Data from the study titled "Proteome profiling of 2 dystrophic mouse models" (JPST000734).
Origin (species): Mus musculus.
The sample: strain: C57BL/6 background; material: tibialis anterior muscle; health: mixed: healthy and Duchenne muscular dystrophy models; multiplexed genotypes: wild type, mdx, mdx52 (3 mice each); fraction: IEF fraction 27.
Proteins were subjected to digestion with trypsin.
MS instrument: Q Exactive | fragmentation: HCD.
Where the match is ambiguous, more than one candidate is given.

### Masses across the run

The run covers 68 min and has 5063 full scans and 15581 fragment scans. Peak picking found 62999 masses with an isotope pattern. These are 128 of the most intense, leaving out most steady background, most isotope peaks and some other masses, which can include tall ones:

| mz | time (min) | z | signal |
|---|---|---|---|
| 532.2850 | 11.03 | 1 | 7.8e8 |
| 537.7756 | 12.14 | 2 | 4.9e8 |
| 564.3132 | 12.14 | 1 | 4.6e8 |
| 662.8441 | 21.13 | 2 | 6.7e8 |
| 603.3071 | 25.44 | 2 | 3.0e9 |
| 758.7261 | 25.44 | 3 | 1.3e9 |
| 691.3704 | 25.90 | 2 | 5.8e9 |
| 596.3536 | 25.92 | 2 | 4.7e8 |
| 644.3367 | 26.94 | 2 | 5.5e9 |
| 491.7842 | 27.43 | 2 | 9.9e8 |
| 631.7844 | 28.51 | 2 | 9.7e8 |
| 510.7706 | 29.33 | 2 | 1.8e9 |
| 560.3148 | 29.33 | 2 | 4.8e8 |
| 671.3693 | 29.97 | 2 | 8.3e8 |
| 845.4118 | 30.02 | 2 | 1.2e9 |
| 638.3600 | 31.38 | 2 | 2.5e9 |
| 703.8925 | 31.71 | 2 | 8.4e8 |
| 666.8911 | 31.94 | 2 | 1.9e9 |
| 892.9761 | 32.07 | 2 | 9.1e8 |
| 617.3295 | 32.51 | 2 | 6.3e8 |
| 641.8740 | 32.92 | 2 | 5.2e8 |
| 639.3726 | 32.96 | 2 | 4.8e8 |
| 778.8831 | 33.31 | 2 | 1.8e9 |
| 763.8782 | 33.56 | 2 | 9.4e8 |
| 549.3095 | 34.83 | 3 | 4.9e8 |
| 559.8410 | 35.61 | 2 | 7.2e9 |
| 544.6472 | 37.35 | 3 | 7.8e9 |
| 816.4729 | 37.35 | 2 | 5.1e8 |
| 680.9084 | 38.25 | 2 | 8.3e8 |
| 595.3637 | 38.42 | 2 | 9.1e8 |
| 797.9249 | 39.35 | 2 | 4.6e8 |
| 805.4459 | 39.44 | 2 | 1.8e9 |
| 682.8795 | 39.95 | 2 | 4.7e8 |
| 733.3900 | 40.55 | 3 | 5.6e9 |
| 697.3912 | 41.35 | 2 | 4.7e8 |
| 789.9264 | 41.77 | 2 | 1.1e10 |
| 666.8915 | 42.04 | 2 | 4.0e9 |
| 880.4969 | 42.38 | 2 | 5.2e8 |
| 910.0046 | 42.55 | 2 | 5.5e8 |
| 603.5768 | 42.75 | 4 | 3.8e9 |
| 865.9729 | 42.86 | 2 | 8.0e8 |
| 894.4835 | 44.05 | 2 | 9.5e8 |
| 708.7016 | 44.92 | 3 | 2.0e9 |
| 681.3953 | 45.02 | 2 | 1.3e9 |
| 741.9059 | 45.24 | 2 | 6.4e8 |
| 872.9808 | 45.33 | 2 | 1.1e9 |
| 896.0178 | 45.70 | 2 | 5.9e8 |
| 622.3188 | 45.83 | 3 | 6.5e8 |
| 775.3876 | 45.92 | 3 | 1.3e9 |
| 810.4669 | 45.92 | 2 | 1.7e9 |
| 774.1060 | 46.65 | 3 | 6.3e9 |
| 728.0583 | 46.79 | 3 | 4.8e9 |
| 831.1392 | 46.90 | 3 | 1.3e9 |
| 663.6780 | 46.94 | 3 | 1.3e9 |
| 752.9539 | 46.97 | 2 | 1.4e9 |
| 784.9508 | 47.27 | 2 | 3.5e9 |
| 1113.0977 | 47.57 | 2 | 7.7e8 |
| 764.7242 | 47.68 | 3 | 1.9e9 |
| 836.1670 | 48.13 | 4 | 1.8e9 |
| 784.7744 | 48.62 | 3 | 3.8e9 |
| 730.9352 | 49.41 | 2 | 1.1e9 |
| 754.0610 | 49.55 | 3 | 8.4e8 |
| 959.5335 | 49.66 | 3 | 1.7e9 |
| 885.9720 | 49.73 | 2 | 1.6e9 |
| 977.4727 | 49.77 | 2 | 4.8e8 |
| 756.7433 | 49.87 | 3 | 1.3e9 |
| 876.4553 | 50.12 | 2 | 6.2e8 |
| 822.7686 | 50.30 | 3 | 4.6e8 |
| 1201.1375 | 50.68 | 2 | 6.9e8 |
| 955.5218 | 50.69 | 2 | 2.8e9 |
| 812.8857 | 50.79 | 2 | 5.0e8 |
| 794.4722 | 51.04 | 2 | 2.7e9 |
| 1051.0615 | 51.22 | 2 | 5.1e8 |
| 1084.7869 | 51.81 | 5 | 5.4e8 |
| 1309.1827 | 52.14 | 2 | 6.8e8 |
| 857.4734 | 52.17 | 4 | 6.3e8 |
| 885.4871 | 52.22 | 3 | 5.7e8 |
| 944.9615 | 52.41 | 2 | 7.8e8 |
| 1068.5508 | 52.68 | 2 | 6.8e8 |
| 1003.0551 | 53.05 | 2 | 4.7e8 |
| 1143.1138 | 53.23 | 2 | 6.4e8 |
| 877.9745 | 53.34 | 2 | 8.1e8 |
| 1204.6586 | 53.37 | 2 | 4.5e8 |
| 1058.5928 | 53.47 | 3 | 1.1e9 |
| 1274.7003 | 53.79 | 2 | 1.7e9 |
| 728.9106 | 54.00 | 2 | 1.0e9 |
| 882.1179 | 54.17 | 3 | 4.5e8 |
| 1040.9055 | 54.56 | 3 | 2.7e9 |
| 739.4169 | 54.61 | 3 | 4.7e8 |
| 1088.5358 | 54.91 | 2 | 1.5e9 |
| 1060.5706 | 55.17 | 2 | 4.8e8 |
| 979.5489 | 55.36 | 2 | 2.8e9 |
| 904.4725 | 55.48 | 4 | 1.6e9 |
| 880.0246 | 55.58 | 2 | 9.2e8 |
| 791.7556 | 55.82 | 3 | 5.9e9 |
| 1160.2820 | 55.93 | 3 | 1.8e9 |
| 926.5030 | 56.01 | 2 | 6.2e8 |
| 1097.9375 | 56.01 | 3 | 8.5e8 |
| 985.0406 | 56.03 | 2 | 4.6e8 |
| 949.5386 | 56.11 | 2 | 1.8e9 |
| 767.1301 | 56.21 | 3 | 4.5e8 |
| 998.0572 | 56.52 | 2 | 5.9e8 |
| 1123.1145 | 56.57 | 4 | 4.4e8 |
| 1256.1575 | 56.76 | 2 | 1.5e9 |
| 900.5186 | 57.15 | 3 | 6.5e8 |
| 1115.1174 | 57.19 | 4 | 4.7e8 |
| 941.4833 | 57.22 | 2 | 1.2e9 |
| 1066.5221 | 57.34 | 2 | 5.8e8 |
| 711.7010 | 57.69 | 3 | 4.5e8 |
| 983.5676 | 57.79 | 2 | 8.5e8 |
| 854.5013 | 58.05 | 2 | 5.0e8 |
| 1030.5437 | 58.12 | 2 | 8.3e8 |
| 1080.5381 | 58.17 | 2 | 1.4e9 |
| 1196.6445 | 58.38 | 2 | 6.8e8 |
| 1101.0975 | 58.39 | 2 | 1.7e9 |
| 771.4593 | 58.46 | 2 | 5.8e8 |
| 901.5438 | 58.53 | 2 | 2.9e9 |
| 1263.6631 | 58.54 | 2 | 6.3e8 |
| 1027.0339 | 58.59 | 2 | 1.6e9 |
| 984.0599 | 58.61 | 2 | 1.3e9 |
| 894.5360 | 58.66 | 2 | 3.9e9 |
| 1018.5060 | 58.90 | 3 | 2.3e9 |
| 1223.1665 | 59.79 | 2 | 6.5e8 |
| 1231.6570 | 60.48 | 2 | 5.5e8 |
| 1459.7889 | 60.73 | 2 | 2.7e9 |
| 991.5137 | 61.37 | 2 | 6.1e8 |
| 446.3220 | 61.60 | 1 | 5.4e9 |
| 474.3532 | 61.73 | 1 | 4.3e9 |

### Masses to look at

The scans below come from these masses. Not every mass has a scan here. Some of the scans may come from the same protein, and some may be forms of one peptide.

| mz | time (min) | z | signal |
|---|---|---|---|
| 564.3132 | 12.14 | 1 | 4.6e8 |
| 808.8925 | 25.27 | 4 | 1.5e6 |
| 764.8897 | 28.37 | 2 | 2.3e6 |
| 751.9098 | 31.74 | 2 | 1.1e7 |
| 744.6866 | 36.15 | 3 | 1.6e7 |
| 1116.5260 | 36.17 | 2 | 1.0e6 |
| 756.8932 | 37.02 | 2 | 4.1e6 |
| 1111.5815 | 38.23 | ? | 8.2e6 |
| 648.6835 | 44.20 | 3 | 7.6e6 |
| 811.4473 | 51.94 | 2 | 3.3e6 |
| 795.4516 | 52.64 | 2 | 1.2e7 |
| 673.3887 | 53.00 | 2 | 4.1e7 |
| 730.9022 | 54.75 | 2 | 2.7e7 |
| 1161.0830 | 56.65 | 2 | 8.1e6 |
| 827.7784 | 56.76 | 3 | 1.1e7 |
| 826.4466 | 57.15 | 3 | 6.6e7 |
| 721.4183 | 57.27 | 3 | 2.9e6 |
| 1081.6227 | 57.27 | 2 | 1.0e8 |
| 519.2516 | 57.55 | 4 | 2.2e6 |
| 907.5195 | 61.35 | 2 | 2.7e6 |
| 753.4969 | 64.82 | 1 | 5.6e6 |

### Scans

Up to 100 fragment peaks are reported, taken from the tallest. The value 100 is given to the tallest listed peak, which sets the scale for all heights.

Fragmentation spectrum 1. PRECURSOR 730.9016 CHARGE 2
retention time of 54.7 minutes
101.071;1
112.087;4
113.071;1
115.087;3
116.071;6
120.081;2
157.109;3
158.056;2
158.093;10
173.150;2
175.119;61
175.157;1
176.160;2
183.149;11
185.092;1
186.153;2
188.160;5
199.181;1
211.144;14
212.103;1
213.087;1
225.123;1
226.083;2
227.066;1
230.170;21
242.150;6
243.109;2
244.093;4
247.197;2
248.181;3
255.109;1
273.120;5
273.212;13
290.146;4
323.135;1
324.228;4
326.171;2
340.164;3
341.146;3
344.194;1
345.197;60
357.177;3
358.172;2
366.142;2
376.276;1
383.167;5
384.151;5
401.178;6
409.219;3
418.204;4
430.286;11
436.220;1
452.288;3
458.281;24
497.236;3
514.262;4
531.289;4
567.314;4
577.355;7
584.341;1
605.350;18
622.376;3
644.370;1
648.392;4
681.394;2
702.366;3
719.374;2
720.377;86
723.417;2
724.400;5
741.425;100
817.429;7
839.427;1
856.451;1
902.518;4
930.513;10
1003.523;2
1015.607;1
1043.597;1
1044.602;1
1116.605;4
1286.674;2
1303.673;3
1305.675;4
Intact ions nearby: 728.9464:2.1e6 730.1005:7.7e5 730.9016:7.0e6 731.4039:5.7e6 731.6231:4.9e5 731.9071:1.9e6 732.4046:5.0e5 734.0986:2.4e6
What it could be:
  (+229.16)-DLFDPIIQDR (confidence 99%)
From: Creatine kinase M-type (Ckm, P07310)
Explained peaks:
imm. Q	101.071
imm. R-NH3	112.087
imm. F	120.081
y1-H2O	157.109
y1-NH3	158.093
y1	175.119
internal-PI-CO	183.149
internal-DP-CO	185.092
internal-PI	211.144
internal-DP	213.087
whole tag	230.170
internal-IQ	242.150
internal-QD	244.093
y2-NH3	273.120
y2	290.146
internal-PII	324.228
internal-DPI	326.171
b1	345.197
internal-IQD	357.177
y3-NH3	401.178
y3	418.204
a2	430.286
internal-PIIQ	452.288
b2	458.281
y4-NH3	514.262
y4	531.289
internal-PIIQD	567.314
a3	577.355
b3	605.350
y5	644.370
b4-H2O	702.366
b4	720.377
y6-H2O	723.417
y6-NH3	724.400
y6	741.425
b5	817.429
y7-NH3	839.427
y7	856.451
a6	902.518
b6	930.513
y8	1003.523
a7	1015.607
b7	1043.597
b7 isotope	1044.602
y9	1116.605
b9	1286.674

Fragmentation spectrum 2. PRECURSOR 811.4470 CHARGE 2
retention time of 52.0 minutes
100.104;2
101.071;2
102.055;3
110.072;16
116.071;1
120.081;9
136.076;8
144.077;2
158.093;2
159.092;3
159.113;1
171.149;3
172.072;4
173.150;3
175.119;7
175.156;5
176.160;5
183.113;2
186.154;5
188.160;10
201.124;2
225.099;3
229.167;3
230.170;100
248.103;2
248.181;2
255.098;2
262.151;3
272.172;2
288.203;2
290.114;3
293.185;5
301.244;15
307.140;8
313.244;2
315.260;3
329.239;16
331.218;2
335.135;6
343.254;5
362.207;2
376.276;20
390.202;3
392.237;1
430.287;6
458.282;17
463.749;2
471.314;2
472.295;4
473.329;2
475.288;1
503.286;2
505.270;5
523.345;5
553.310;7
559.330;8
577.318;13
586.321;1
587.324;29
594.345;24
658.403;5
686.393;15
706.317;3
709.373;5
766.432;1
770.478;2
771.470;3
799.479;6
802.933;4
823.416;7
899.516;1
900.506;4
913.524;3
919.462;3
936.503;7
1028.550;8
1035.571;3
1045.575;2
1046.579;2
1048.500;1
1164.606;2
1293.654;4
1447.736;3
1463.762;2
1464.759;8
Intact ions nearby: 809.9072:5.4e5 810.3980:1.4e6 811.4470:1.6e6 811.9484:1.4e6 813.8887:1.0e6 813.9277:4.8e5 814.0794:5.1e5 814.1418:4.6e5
What it could be:
  (+229.16)-VEEVLNDW(+31.99)K(+229.16) (confidence 90%)
From: Rab3 GTPase-activating protein catalytic subunit (Rab3gap1, Q80UJ7)
Explained peaks:
imm. E	102.055
imm. W	159.092
whole tag	230.170
a1	301.244
b1	329.239
y1	376.276
a2	430.287
b2	458.282
a3	559.330
y2-NH3	577.318
b3	587.324
y2	594.345
b4	686.393
y3	709.373
b5	799.479
precursor-NH3++	802.933
y4	823.416
b6	913.524
y5	936.503
b7	1028.550
y6	1035.571
y7	1164.606
y8	1293.654

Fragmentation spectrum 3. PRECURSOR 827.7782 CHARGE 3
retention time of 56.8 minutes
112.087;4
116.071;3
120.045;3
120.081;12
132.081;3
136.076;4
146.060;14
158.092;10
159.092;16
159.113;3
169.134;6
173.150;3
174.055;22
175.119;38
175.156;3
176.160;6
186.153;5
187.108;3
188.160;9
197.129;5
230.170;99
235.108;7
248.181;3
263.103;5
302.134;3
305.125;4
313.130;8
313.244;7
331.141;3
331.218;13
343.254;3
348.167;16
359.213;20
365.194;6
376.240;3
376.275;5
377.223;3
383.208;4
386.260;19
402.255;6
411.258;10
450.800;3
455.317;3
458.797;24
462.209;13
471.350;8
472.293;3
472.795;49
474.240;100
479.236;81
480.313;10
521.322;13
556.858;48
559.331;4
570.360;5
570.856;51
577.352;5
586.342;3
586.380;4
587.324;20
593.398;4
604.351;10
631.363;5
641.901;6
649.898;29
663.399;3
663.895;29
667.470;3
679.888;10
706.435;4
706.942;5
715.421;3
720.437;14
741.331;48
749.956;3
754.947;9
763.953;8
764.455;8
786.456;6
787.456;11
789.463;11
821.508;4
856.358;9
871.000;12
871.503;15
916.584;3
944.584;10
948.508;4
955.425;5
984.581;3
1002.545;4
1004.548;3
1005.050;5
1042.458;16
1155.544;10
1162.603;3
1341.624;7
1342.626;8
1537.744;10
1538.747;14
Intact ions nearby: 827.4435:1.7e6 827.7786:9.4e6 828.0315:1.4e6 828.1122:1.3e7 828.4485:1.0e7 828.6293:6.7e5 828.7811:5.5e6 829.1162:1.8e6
What it could be:
  (+229.16)-EDIK(+229.16)PVWLSVDFDNW(+3.99)R (confidence 90%)
From: Putative protein PTGES3L (Ptges3l, Q9D9A7)
Explained peaks:
imm. R-NH3	112.087
imm. F	120.081
y1-NH3	158.092
imm. W	159.092
internal-SV-CO	159.113
internal-PV-CO	169.134
y1	175.119
internal-SV	187.108
internal-PV	197.129
whole tag	230.170
internal-DF-CO	235.108
internal-DF	263.103
internal-SVD	302.134
internal-NW(+3.99)	305.125
a1	331.218
y2-NH3	348.167
b1	359.213
y2	365.194
internal-PVW	383.208
internal-K(+229.16)P	455.317
y3-NH3	462.209
internal-IK(+229.16)	471.350
b4++	472.795
b2	474.240
y3	479.236
b5++	521.322
a3	559.331
b6++	570.856
internal-DIK(+229.16)	586.380
b3	587.324
b7++	663.895
internal-IK(+229.16)PV	667.470
b8++	720.437
y5	741.331
b9-H2O++	754.947
b9++	763.953
b9++ isotope	764.455
y6	856.358
b11++	871.000
b11++ isotope	871.503
a4	916.584
b4	944.584
y7	955.425
y14++	1004.548
y14++ isotope	1005.050
y8	1042.458
y9	1155.544
y10	1341.624
y10 isotope	1342.626
y12	1537.744
y12 isotope	1538.747

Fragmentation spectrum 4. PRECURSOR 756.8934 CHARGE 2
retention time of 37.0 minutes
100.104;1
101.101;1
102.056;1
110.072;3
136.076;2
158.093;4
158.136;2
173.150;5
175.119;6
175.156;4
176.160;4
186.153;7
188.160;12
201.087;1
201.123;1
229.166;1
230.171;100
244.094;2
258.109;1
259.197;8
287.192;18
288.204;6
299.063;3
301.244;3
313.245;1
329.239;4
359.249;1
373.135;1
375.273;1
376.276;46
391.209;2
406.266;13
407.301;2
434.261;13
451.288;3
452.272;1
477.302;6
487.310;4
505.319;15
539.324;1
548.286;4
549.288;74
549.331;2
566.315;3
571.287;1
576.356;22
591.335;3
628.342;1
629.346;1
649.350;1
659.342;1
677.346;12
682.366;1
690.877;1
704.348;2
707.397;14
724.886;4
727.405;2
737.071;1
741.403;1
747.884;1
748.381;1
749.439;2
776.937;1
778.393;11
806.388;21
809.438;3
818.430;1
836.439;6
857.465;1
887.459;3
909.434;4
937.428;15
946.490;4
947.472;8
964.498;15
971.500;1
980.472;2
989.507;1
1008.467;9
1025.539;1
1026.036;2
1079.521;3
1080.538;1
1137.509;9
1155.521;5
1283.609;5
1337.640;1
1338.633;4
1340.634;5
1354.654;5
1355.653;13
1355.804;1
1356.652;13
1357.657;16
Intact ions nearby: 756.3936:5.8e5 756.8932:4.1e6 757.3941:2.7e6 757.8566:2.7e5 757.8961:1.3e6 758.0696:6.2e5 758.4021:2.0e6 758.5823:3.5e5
What it could be:
  (+229.16)-GFDQEMAEK(+229.16) (confidence 99%)
From: Thioredoxin reductase 3 (Txnrd3, Q99MD6)
Explained peaks:
imm. E	102.056
internal-AE	201.087
whole tag	230.171
internal-DQ	244.094
internal-QE	258.109
a1	259.197
b1	287.192
y1-NH3	359.249
internal-DQE	373.135
y1	376.276
a2	406.266
b2	434.261
y2-H2O	487.310
y2	505.319
b3	549.288
y3	576.356
a4	649.350
b4-H2O	659.342
b4	677.346
y4	707.397
precursor-H2O++	747.884
precursor-NH3++	748.381
a5	778.393
b5	806.388
y5-H2O	818.430
y5	836.439
a6	909.434
b6	937.428
y6-H2O	946.490
y6-NH3	947.472
y6	964.498
a7	980.472
b7	1008.467
y7	1079.521
b8	1137.509

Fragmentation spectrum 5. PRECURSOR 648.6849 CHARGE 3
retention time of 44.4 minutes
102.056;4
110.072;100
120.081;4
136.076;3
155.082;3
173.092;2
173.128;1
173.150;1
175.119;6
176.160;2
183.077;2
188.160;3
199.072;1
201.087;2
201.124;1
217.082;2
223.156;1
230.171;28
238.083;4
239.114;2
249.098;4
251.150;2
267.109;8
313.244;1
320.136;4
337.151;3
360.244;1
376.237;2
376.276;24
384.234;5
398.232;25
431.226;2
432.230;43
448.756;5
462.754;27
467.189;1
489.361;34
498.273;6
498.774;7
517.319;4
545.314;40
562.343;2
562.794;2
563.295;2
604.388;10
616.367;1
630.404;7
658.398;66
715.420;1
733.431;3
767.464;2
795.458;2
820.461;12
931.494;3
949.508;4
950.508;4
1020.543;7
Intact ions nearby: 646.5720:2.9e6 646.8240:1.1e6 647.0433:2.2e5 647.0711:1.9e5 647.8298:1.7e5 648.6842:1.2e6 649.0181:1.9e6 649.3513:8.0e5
What it could be:
  (+229.16)-SDILHEAESEDLK(+229.16) (confidence 99%)
From: Enoyl-CoA hydratase domain-containing protein 3, mitochondrial (Echdc3, Q9D7J9)
Explained peaks:
imm. E	102.056
imm. H	110.072
internal-EA-CO	173.092
internal-EA-H2O	183.077
internal-ES-H2O	199.072
internal-EA	201.087
internal-ES	217.082
internal-LH-CO	223.156
whole tag	230.171
internal-HE-CO	239.114
internal-HE-H2O	249.098
internal-LH	251.150
internal-HE	267.109
y1	376.276
b5++	398.232
b2	432.230
b6++	462.754
internal-HEAE	467.189
y2	489.361
b7++	498.273
b7++ isotope	498.774
a3	517.319
b3	545.314
b8++	562.794
b8++ isotope	563.295
y3	604.388
a4	630.404
b4	658.398
y4-H2O	715.420
y4	733.431
a5	767.464
b5	795.458
y5	820.461
y6-H2O	931.494
y6	949.508
y6 isotope	950.508
y7	1020.543

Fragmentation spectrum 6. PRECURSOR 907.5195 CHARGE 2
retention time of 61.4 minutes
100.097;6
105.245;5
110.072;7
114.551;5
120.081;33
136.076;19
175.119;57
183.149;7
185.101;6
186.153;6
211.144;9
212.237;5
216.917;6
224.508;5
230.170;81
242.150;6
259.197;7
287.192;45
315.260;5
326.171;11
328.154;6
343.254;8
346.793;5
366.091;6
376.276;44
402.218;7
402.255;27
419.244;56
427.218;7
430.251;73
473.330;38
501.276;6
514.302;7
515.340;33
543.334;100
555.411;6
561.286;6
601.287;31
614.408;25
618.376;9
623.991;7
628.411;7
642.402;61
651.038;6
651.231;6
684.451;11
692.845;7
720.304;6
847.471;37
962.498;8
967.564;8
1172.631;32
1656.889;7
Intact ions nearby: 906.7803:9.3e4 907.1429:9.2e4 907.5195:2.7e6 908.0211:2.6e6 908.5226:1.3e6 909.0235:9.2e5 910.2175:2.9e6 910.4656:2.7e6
What it could be:
  (+229.16)-GE(+14.02)LVPLDTVLDMLR (confidence 90%)
From: Adenylate kinase isoenzyme 1 (Ak1, Q9R0Y5)
Explained peaks:
y1	175.119
internal-PL-CO	183.149
internal-PL	211.144
whole tag	230.170
a1	259.197
b1	287.192
internal-PLD	326.171
y3-NH3	402.218
a2	402.255
y3	419.244
internal-PLDT	427.218
b2	430.251
a3	515.340
b3	543.334
a4	614.408
b4	642.402
y7	847.471
y8	962.498
b7	967.564
y10	1172.631

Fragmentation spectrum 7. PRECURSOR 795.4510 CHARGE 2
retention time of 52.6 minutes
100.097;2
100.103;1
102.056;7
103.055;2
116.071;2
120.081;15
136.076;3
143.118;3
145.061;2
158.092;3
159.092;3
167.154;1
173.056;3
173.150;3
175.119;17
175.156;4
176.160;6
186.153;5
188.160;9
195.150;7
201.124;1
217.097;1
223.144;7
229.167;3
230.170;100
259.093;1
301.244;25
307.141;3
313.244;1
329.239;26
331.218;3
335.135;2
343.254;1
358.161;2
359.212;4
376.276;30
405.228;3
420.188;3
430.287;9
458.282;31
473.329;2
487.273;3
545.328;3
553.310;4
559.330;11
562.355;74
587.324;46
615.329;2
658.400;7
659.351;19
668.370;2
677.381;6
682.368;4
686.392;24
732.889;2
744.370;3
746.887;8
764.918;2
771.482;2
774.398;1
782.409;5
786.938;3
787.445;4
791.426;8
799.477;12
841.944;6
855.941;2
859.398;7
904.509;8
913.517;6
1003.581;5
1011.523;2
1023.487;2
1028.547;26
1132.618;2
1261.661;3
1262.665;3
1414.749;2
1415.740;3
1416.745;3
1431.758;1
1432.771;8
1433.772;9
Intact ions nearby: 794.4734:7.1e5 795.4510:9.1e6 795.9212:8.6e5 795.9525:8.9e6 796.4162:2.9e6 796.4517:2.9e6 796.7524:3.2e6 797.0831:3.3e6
Compared with scan 2, this peptide measures about 31.99 Da lighter. Recurring here: that scan's b1, b2, b3, b4, b5, b6, b7 and y1. Moved by the same mass: scan 2's y2 to 562.355, y3 to 677.381, y4 to 791.426, y5 to 904.509, y6 to 1003.581.
What it could be:
  (+229.16)-VEEVLNDWK(+229.16) (confidence 99%)
From: Rab3 GTPase-activating protein catalytic subunit (Rab3gap1, Q80UJ7)
Explained peaks:
imm. E	102.056
imm. W	159.092
whole tag	230.170
internal-EE	259.093
a1	301.244
b1	329.239
internal-EEV	358.161
y1	376.276
a2	430.287
b2	458.282
y2-NH3	545.328
a3	559.330
y2	562.355
b3	587.324
a4	658.400
y3	677.381
b4	686.392
a5	771.482
y4-NH3	774.398
precursor-NH3++	786.938
precursor-NH3++ isotope	787.445
y4	791.426
b5	799.477
y5	904.509
b6	913.517
y6	1003.581
b7-NH3	1011.523
b7	1028.547
y7	1132.618
y8	1261.661
y8 isotope	1262.665

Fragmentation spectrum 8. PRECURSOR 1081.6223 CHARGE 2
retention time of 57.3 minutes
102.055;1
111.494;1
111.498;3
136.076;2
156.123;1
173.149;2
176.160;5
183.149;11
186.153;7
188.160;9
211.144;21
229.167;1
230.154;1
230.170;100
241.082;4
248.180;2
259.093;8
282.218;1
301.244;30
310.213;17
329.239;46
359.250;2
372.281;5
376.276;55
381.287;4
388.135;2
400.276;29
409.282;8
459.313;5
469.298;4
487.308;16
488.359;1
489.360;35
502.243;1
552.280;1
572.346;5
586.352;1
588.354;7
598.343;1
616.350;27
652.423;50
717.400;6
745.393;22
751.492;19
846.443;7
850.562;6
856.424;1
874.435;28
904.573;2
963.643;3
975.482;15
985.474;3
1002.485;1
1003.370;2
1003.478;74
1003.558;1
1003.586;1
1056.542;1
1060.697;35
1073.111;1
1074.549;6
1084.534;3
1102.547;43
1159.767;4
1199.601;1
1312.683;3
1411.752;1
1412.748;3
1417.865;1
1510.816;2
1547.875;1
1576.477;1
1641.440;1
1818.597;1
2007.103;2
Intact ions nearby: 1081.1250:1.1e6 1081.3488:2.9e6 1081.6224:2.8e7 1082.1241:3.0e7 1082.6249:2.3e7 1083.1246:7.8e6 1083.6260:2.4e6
What it could be:
  (+229.16)-VASEEEEVPLVVYLK(+229.16) (confidence 99%)
From: Synaptopodin (Synpo, Q8CC35)
Explained peaks:
imm. E	102.055
imm. Y	136.076
internal-PL-CO	183.149
internal-PL	211.144
whole tag	230.170
internal-EE-H2O	241.082
internal-EE	259.093
a1	301.244
internal-VPL	310.213
b1	329.239
y1-NH3	359.250
a2	372.281
y1	376.276
internal-EEE	388.135
b2	400.276
internal-VPLV	409.282
a3	459.313
b3-H2O	469.298
b3	487.308
y2	489.360
internal-PLVVY	572.346
a4	588.354
b4-H2O	598.343
b4	616.350
y3	652.423
a5	717.400
b5	745.393
y4	751.492
a6	846.443
y5	850.562
b6-H2O	856.424
b6	874.435
y6	963.643
a7	975.482
b7-H2O	985.474
b7	1003.478
y7	1060.697
precursor-NH3++	1073.111
a8	1074.549
b8-H2O	1084.534
b8	1102.547
y8	1159.767
b9	1199.601
b10	1312.683
b11	1411.752
b12	1510.816

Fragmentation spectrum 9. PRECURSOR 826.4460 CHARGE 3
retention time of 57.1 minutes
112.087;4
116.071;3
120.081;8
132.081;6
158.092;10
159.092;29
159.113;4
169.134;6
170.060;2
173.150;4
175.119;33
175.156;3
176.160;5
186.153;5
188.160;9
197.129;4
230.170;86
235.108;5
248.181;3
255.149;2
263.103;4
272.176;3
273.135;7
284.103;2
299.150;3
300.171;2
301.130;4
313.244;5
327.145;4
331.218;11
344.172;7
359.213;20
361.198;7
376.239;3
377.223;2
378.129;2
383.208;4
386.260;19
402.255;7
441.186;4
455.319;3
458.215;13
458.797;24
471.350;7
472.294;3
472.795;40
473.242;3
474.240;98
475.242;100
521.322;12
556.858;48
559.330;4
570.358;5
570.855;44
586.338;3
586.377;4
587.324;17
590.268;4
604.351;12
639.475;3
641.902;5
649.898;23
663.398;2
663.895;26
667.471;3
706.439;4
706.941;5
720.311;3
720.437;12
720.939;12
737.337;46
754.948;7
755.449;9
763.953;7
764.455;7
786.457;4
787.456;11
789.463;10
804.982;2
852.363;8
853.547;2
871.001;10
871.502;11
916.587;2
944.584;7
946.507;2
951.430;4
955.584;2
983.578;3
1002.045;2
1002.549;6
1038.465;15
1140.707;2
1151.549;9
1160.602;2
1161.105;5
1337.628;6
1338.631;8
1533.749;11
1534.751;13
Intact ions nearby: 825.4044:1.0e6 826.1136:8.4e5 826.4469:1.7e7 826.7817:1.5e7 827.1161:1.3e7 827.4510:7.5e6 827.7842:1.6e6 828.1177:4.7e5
Relative to scan 3, this peptide measures about 4.00 Da lighter. Recurring here: scan 3's b4++, b5++, b6++, b7++, b8++, b9++, b11++ and y1. Moved by the same mass: scan 3's y2 to 361.198, y3 to 475.242, y5 to 737.337, y6 to 852.363, y7 to 951.430.
What it could be:
  (+229.16)-EDIK(+229.16)PVWLSVDFDNWR (confidence 99%)
From: Putative protein PTGES3L (Ptges3l, Q9D9A7)
Explained peaks:
imm. R-NH3	112.087
imm. F	120.081
y1-NH3	158.092
imm. W	159.092
internal-PV-CO	169.134
y1	175.119
internal-PV	197.129
whole tag	230.170
internal-DF-CO	235.108
internal-DF	263.103
internal-WL-CO	272.176
internal-NW-CO	273.135
internal-WL	300.171
internal-NW	301.130
a1	331.218
y2-NH3	344.172
b1	359.213
y2	361.198
internal-DFD	378.129
internal-PVW	383.208
internal-K(+229.16)P	455.319
y3-NH3	458.215
internal-IK(+229.16)	471.350
b4++	472.795
b2	474.240
y3	475.242
b5++	521.322
a3	559.330
b6++	570.855
internal-DIK(+229.16)	586.377
b3	587.324
y4	590.268
b7++	663.895
internal-IK(+229.16)PV	667.471
y5-NH3	720.311
b8++	720.437
b8++ isotope	720.939
y5	737.337
b9-H2O++	754.948
b9-H2O++ isotope	755.449
b9++	763.953
b9++ isotope	764.455
y6	852.363
b11++	871.001
b11++ isotope	871.502
a4	916.587
b4	944.584
y7	951.430
b13++	1002.045
y14++	1002.549
y8	1038.465
b6	1140.707
y9	1151.549
y10	1337.628
y10 isotope	1338.631
y12	1533.749
y12 isotope	1534.751

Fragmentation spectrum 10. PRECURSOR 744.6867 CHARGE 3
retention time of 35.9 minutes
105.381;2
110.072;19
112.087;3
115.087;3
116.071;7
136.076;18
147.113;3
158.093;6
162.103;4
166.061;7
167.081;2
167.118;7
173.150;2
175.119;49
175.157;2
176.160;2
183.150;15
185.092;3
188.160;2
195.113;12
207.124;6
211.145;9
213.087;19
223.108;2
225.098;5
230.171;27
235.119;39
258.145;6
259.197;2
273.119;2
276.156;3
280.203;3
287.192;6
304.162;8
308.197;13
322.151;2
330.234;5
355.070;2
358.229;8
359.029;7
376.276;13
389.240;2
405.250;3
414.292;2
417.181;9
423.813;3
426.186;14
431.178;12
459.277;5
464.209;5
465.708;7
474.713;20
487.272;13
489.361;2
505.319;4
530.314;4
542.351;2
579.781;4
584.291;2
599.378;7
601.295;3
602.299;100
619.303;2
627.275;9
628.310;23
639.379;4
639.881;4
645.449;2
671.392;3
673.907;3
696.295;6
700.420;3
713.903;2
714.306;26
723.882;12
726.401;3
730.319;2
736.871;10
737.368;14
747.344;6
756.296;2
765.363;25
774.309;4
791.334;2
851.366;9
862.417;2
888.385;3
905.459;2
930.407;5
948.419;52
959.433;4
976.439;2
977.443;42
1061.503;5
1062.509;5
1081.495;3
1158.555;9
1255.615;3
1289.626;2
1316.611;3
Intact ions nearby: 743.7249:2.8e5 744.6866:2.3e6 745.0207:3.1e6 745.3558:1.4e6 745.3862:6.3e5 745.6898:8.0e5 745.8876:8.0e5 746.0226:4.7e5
What it could be:
  (+229.16)-GAEDYPDPPLPHSYSSDR (confidence 99%)
From: Sorbin and SH3 domain-containing protein 2 (Sorbs2, Q3UTJ2)
Explained peaks:
imm. H	110.072
imm. R-NH3	112.087
imm. Y	136.076
y1-NH3	158.093
internal-PP-CO	167.118
y1	175.119
internal-PL-CO	183.150
internal-PD-CO	185.092
internal-PP	195.113
internal-PH-CO	207.124
internal-PL	211.145
internal-PD	213.087
internal-HS	225.098
whole tag	230.171
internal-PH	235.119
a1	259.197
y2-NH3	273.119
b1	287.192
internal-PPL	308.197
internal-PHS	322.151
a2	330.234
b2	358.229
internal-PPLP	405.250
y7-H2O++	417.181
y7++	426.186
a3	459.277
y4	464.209
y8-H2O++	465.708
y8++	474.713
b3	487.272
y10++	579.781
b4-H2O	584.291
b4	602.299
y11-H2O++	619.303
y5	627.275
y11++	628.310
y6-H2O	696.295
y6	714.306
a5	737.368
b5	765.363
y7	851.366
b6	862.417
y8-H2O	930.407
y8	948.419
b7-H2O	959.433
b7	977.443
y9	1061.503
y9 isotope	1062.509
y10	1158.555
y11	1255.615

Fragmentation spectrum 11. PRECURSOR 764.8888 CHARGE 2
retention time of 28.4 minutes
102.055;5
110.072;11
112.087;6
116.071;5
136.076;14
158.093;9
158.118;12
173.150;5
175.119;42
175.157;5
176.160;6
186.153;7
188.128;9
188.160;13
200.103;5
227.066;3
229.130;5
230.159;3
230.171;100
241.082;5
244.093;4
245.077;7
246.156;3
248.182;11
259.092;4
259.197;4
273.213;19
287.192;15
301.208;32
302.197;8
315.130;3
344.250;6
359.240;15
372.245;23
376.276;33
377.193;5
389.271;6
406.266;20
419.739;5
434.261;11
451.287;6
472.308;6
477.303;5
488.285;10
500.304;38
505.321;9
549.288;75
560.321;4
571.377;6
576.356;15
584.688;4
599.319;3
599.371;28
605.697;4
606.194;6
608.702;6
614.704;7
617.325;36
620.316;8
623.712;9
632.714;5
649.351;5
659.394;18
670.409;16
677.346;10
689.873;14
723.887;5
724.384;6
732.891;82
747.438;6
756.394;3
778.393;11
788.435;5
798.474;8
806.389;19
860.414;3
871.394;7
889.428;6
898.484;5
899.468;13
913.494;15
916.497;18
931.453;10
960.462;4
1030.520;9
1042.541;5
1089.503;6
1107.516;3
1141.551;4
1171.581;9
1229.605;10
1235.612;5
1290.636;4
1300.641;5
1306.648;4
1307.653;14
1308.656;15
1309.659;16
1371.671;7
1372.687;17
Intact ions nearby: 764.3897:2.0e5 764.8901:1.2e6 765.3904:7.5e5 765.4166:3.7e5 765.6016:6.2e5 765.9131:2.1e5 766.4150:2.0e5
Relative to scan 4, the neutral mass is about 15.99 Da heavier. The peaks in common include that scan's b1, b2, b3, b4, b5, y1, y2 and y3.
What it could be:
  (+229.16)-GFDQEM(+15.99)AEK(+229.16) (confidence 99%)
From: Thioredoxin reductase 3 (Txnrd3, Q99MD6)
Explained peaks:
imm. E	102.055
whole tag	230.171
a1	259.197
b1	287.192
y1	376.276
a2	406.266
b2	434.261
y2	505.321
b3	549.288
y3	576.356
a4	649.351
y4-CH4SO	659.394
b4	677.346
precursor-CH4SO++	732.891
a5	778.393
y5-CH4SO	788.435
b5	806.389
b6-CH4SO	889.428
y6-CH4SO	916.497
b7-CH4SO	960.462
b8-CH4SO	1089.503

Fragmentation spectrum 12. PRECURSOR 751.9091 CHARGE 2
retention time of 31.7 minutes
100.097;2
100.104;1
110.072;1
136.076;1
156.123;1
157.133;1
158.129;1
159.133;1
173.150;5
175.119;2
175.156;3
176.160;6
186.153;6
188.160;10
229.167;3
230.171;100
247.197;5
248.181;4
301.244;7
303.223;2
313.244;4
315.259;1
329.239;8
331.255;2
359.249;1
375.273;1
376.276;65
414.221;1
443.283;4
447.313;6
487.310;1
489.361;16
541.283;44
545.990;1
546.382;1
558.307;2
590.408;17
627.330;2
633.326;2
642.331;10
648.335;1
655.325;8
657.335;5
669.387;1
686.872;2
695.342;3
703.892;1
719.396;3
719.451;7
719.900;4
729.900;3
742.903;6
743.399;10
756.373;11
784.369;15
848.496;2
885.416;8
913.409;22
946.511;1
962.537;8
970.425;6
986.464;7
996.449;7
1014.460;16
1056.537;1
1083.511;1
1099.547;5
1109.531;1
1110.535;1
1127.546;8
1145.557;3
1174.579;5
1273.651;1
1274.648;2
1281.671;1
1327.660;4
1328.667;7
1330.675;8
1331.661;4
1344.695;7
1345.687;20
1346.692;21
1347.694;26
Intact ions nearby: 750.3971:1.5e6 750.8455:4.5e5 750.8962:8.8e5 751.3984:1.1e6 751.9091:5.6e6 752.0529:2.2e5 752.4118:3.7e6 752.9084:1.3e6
What it could be:
  (+229.16)-VD(-18.01)DNEETIK(+229.16) (confidence 45%)
  (+229.16)-VDD(-18.01)NEETIK(+229.16) (confidence 45%)
Too few site-determining ions to place the modification firmly.
From: Adenylate kinase isoenzyme 1 (Ak1, Q9R0Y5)
Explained peaks for the leading candidate:
whole tag	230.171
a1	301.244
b1	329.239
y1-NH3	359.249
y1	376.276
y2	489.361
b3	541.283
y3	590.408
a4	627.330
b4	655.325
y4	719.451
precursor-H2O++	742.903
precursor-NH3++	743.399
a5	756.373
b5	784.369
y5	848.496
a6	885.416
b6	913.409
y6	962.537
a7	986.464
b7-H2O	996.449
b7	1014.460
a8	1099.547
b8-H2O	1109.531
b8-H2O isotope	1110.535
b8	1127.546
y8	1174.579

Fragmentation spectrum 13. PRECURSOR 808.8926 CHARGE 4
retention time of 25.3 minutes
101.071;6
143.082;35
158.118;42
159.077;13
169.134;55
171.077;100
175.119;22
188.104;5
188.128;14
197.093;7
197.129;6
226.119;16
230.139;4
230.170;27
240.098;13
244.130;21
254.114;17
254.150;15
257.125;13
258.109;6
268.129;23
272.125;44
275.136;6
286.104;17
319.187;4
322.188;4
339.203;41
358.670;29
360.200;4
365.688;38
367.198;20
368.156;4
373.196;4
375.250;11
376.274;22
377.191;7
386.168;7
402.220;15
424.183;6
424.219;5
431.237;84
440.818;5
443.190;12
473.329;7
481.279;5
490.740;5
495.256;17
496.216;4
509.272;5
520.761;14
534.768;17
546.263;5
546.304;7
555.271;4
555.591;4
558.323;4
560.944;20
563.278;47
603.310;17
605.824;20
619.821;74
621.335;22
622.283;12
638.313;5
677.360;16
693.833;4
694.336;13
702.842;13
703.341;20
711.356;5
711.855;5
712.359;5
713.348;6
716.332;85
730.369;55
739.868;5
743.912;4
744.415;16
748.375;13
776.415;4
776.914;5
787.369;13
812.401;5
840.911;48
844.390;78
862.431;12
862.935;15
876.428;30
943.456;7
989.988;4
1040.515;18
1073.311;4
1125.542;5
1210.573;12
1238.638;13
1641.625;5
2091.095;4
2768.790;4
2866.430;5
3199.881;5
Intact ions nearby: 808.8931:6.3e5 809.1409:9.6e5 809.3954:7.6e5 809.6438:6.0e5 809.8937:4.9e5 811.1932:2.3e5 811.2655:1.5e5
What it could be:
  (+229.16)-GDRGDP(+15.99)GPAGLP(+15.99)GSQGAP(+15.99)GTP(+15.99)GPVGAP(+15.99)GDAGQR (confidence 65%)
From: Collagen alpha-2(V) chain (Col5a2, Q3U962), if the peptide is right
Explained peaks:
imm. Q	101.071
internal-P(+15.99)G-CO	143.082
internal-GT	159.077
internal-PV-CO	169.134
internal-P(+15.99)G	171.077
y1	175.119
internal-PV	197.129
internal-GPA	226.119
whole tag	230.170
internal-P(+15.99)GS-H2O	240.098
internal-P(+15.99)GT-H2O	254.114
internal-GPV	254.150
internal-QGA	257.125
internal-P(+15.99)GS	258.109
internal-P(+15.99)GP	268.129
internal-P(+15.99)GT	272.125
internal-GDP(+15.99)	286.104
internal-PAGL	339.203
y7++	358.670
y3	360.200
b5++	365.688
internal-P(+15.99)GPV	367.198
internal-P(+15.99)GSQ	386.168
b2	402.220
internal-P(+15.99)GPVG	424.219
y4	431.237
internal-P(+15.99)GSQG	443.190
b8-NH3++	490.740
internal-P(+15.99)GPVGA	495.256
internal-P(+15.99)GPAGL	509.272
y11++	520.761
b9++	534.768
y5	546.263
b3	558.323
b10++	563.278
b11++	619.821
b5-H2O	712.359
b5-NH3	713.348
y7	716.332
b5	730.369
b14++	748.375
y8	787.369
b15++	812.401
b16++	840.911
y9	844.390
b17++	876.428
y10	943.456
y11	1040.515
b10	1125.542
y13	1210.573
b11	1238.638

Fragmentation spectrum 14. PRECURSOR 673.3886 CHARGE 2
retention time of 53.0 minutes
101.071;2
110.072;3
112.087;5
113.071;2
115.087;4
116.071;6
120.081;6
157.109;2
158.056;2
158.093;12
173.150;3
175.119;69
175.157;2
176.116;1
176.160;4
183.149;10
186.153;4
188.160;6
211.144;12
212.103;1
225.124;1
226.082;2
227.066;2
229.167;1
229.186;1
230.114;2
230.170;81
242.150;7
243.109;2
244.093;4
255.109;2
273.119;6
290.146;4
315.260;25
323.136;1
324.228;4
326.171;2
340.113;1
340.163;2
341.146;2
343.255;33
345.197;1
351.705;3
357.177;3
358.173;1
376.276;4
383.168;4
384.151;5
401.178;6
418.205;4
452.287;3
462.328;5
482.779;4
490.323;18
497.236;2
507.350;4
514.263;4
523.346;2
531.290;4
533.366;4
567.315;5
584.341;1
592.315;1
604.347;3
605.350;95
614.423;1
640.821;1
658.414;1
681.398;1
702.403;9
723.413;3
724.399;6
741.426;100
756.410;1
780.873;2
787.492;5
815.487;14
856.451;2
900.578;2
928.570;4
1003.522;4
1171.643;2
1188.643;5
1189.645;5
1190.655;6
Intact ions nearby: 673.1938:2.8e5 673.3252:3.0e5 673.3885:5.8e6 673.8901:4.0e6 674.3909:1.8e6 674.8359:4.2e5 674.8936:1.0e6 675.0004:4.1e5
Relative to scan 1, the neutral mass is about 115.03 Da lighter. Recurring here: scan 1's y1, y2, y3, y4, y6, y7 and y8. Moved by the same mass: scan 1's b2 to 343.255 (b1 here), b3 to 490.323 (b2 here), b4 to 605.350 (b3 here), b5 to 702.403 (b4 here), b6 to 815.487 (b5 here).
What it could be:
  (+229.16)-LFDPIIQDR (confidence 99%)
From: Creatine kinase M-type (Ckm, P07310)
Explained peaks:
imm. Q	101.071
imm. R-NH3	112.087
imm. F	120.081
y1-H2O	157.109
y1-NH3	158.093
y1	175.119
internal-PI-CO	183.149
internal-PI	211.144
whole tag	230.170
internal-IQ	242.150
internal-QD	244.093
y2-NH3	273.119
y2	290.146
a1	315.260
internal-PII	324.228
internal-DPI	326.171
b1	343.255
internal-IQD	357.177
y3-NH3	401.178
y3	418.205
internal-PIIQ	452.287
a2	462.328
b2	490.323
y4-NH3	514.263
y4	531.290
internal-PIIQD	567.315
b3	605.350
b4	702.403
y6-H2O	723.413
y6-NH3	724.399
y6	741.426
a5	787.492
b5	815.487
y7	856.451
a6	900.578
b6	928.570
y8	1003.522

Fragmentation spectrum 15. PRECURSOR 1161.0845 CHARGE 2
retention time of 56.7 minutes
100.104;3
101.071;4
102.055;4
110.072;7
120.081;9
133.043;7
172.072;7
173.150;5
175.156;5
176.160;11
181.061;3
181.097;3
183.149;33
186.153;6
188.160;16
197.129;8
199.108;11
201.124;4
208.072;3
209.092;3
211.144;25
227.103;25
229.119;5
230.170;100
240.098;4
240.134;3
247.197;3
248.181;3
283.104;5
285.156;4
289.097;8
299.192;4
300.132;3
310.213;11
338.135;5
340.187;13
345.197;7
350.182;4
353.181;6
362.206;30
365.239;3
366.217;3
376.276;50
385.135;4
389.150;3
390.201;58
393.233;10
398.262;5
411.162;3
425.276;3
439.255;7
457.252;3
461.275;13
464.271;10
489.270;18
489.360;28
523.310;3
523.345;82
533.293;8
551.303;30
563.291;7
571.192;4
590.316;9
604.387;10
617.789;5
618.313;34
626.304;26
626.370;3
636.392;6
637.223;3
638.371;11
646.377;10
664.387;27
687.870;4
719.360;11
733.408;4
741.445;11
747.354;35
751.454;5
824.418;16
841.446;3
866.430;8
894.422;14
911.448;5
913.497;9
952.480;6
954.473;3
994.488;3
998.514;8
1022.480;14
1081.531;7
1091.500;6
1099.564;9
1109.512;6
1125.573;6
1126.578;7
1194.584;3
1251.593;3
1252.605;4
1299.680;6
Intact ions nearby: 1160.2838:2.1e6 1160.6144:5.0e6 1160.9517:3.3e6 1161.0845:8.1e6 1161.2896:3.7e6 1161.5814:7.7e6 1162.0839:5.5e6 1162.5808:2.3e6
What it could be:
  (+229.16)-C(+57.02)VEEFQSLTSC(+57.02)LDFK(+229.16) (confidence 99%)
From: Apolipoprotein M (Apom, Q9Z1R3)
Explained peaks:
imm. Q	101.071
imm. E	102.055
imm. F	120.081
imm. C(cam)	133.043
whole tag	230.170
a1	362.206
y1	376.276
internal-C(+57.02)LD	389.150
b1	390.201
a2	461.275
b2	489.270
y2	523.345
a3	590.316
b3	618.313
y3	638.371
a4	719.360
b4	747.354
y4	751.454
a5	866.430
b5	894.422
a6	994.488
y6	998.514
b6	1022.480
b7-H2O	1091.500
y7	1099.564
b7	1109.512
y9	1299.680

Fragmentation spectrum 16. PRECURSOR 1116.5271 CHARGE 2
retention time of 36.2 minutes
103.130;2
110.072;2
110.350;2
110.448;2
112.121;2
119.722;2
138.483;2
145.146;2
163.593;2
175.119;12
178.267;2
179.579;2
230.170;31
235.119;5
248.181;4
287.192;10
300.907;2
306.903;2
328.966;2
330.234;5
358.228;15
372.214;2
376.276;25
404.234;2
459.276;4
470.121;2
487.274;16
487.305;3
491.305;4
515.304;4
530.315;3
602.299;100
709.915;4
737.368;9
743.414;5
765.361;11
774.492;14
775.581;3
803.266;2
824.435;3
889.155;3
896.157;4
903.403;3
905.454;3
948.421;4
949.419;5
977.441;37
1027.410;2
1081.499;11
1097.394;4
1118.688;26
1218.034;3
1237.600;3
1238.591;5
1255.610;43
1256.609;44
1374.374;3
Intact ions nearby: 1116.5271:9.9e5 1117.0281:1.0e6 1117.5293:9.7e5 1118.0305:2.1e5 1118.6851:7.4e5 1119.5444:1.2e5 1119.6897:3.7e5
The same neutral mass as scan 10, at another charge and at about the same time. Recurring here: that scan's b2, b3, b4, b5, b7, y1, y8 and y11.
What it could be:
  (+229.16)-GAEDYPDPPLPHSYSSDR (confidence 90%)
From: Sorbin and SH3 domain-containing protein 2 (Sorbs2, Q3UTJ2)
Explained peaks:
imm. H	110.072
y1	175.119
whole tag	230.170
internal-PH	235.119
b1	287.192
a2	330.234
b2	358.228
a3	459.276
b3	487.274
b4	602.299
a5	737.368
b5	765.361
y8	948.421
b7	977.441
y11-H2O	1237.600
y11-NH3	1238.591
y11	1255.610
y11 isotope	1256.609

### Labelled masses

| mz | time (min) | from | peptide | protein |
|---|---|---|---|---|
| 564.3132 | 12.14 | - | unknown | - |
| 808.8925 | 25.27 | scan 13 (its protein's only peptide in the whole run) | (+229.16)-GDRGDP(+15.99)GPAGLP(+15.99)GSQGAP(+15.99)GTP(+15.99)GPVGAP(+15.99)GDAGQR (uncertain) | Col5a2, if the peptide is right (rests on one peptide) |
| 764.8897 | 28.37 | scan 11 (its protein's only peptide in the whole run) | (+229.16)-GFDQEM(+15.99)AEK(+229.16) | Txnrd3 (rests on one peptide) |
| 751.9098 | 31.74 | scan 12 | (+229.16)-VD(-18.01)DNEETIK(+229.16) (site uncertain) | Ak1 |
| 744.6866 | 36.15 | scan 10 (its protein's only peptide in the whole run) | (+229.16)-GAEDYPDPPLPHSYSSDR | Sorbs2 (rests on one peptide) |
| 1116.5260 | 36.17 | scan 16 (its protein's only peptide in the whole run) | (+229.16)-GAEDYPDPPLPHSYSSDR | Sorbs2 (rests on one peptide) |
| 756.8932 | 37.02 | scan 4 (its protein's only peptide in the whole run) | (+229.16)-GFDQEMAEK(+229.16) | Txnrd3 (rests on one peptide) |
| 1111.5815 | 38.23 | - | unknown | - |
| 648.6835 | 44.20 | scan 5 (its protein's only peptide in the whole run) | (+229.16)-SDILHEAESEDLK(+229.16) | Echdc3 (rests on one peptide) |
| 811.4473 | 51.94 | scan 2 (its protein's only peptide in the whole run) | (+229.16)-VEEVLNDW(+31.99)K(+229.16) | Rab3gap1 (rests on one peptide) |
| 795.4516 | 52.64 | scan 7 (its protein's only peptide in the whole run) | (+229.16)-VEEVLNDWK(+229.16) | Rab3gap1 (rests on one peptide) |
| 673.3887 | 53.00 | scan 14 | (+229.16)-LFDPIIQDR | Ckm |
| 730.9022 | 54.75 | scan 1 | (+229.16)-DLFDPIIQDR | Ckm |
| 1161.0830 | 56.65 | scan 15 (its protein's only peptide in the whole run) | (+229.16)-C(+57.02)VEEFQSLTSC(+57.02)LDFK(+229.16) | Apom (rests on one peptide) |
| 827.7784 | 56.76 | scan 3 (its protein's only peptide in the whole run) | (+229.16)-EDIK(+229.16)PVWLSVDFDNW(+3.99)R | Ptges3l (rests on one peptide) |
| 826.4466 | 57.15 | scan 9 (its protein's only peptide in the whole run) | (+229.16)-EDIK(+229.16)PVWLSVDFDNWR | Ptges3l (rests on one peptide) |
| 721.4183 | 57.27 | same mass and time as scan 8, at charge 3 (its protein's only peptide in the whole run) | (+229.16)-VASEEEEVPLVVYLK(+229.16) | Synpo (rests on one peptide) |
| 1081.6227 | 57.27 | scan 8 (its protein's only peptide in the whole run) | (+229.16)-VASEEEEVPLVVYLK(+229.16) | Synpo (rests on one peptide) |
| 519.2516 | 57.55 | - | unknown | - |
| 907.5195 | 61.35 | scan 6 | (+229.16)-GE(+14.02)LVPLDTVLDMLR | Ak1 |
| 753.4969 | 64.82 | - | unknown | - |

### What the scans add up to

- Scans 1 and 14: 2 peptides of Creatine kinase M-type (Ckm, P07310). These scans cover residues 87-96 of its 381 residues.
- Scans 6 and 12: 2 peptides of Adenylate kinase isoenzyme 1 (Ak1, Q9R0Y5). These scans cover residues 64-77 and 139-147 of its 194 residues.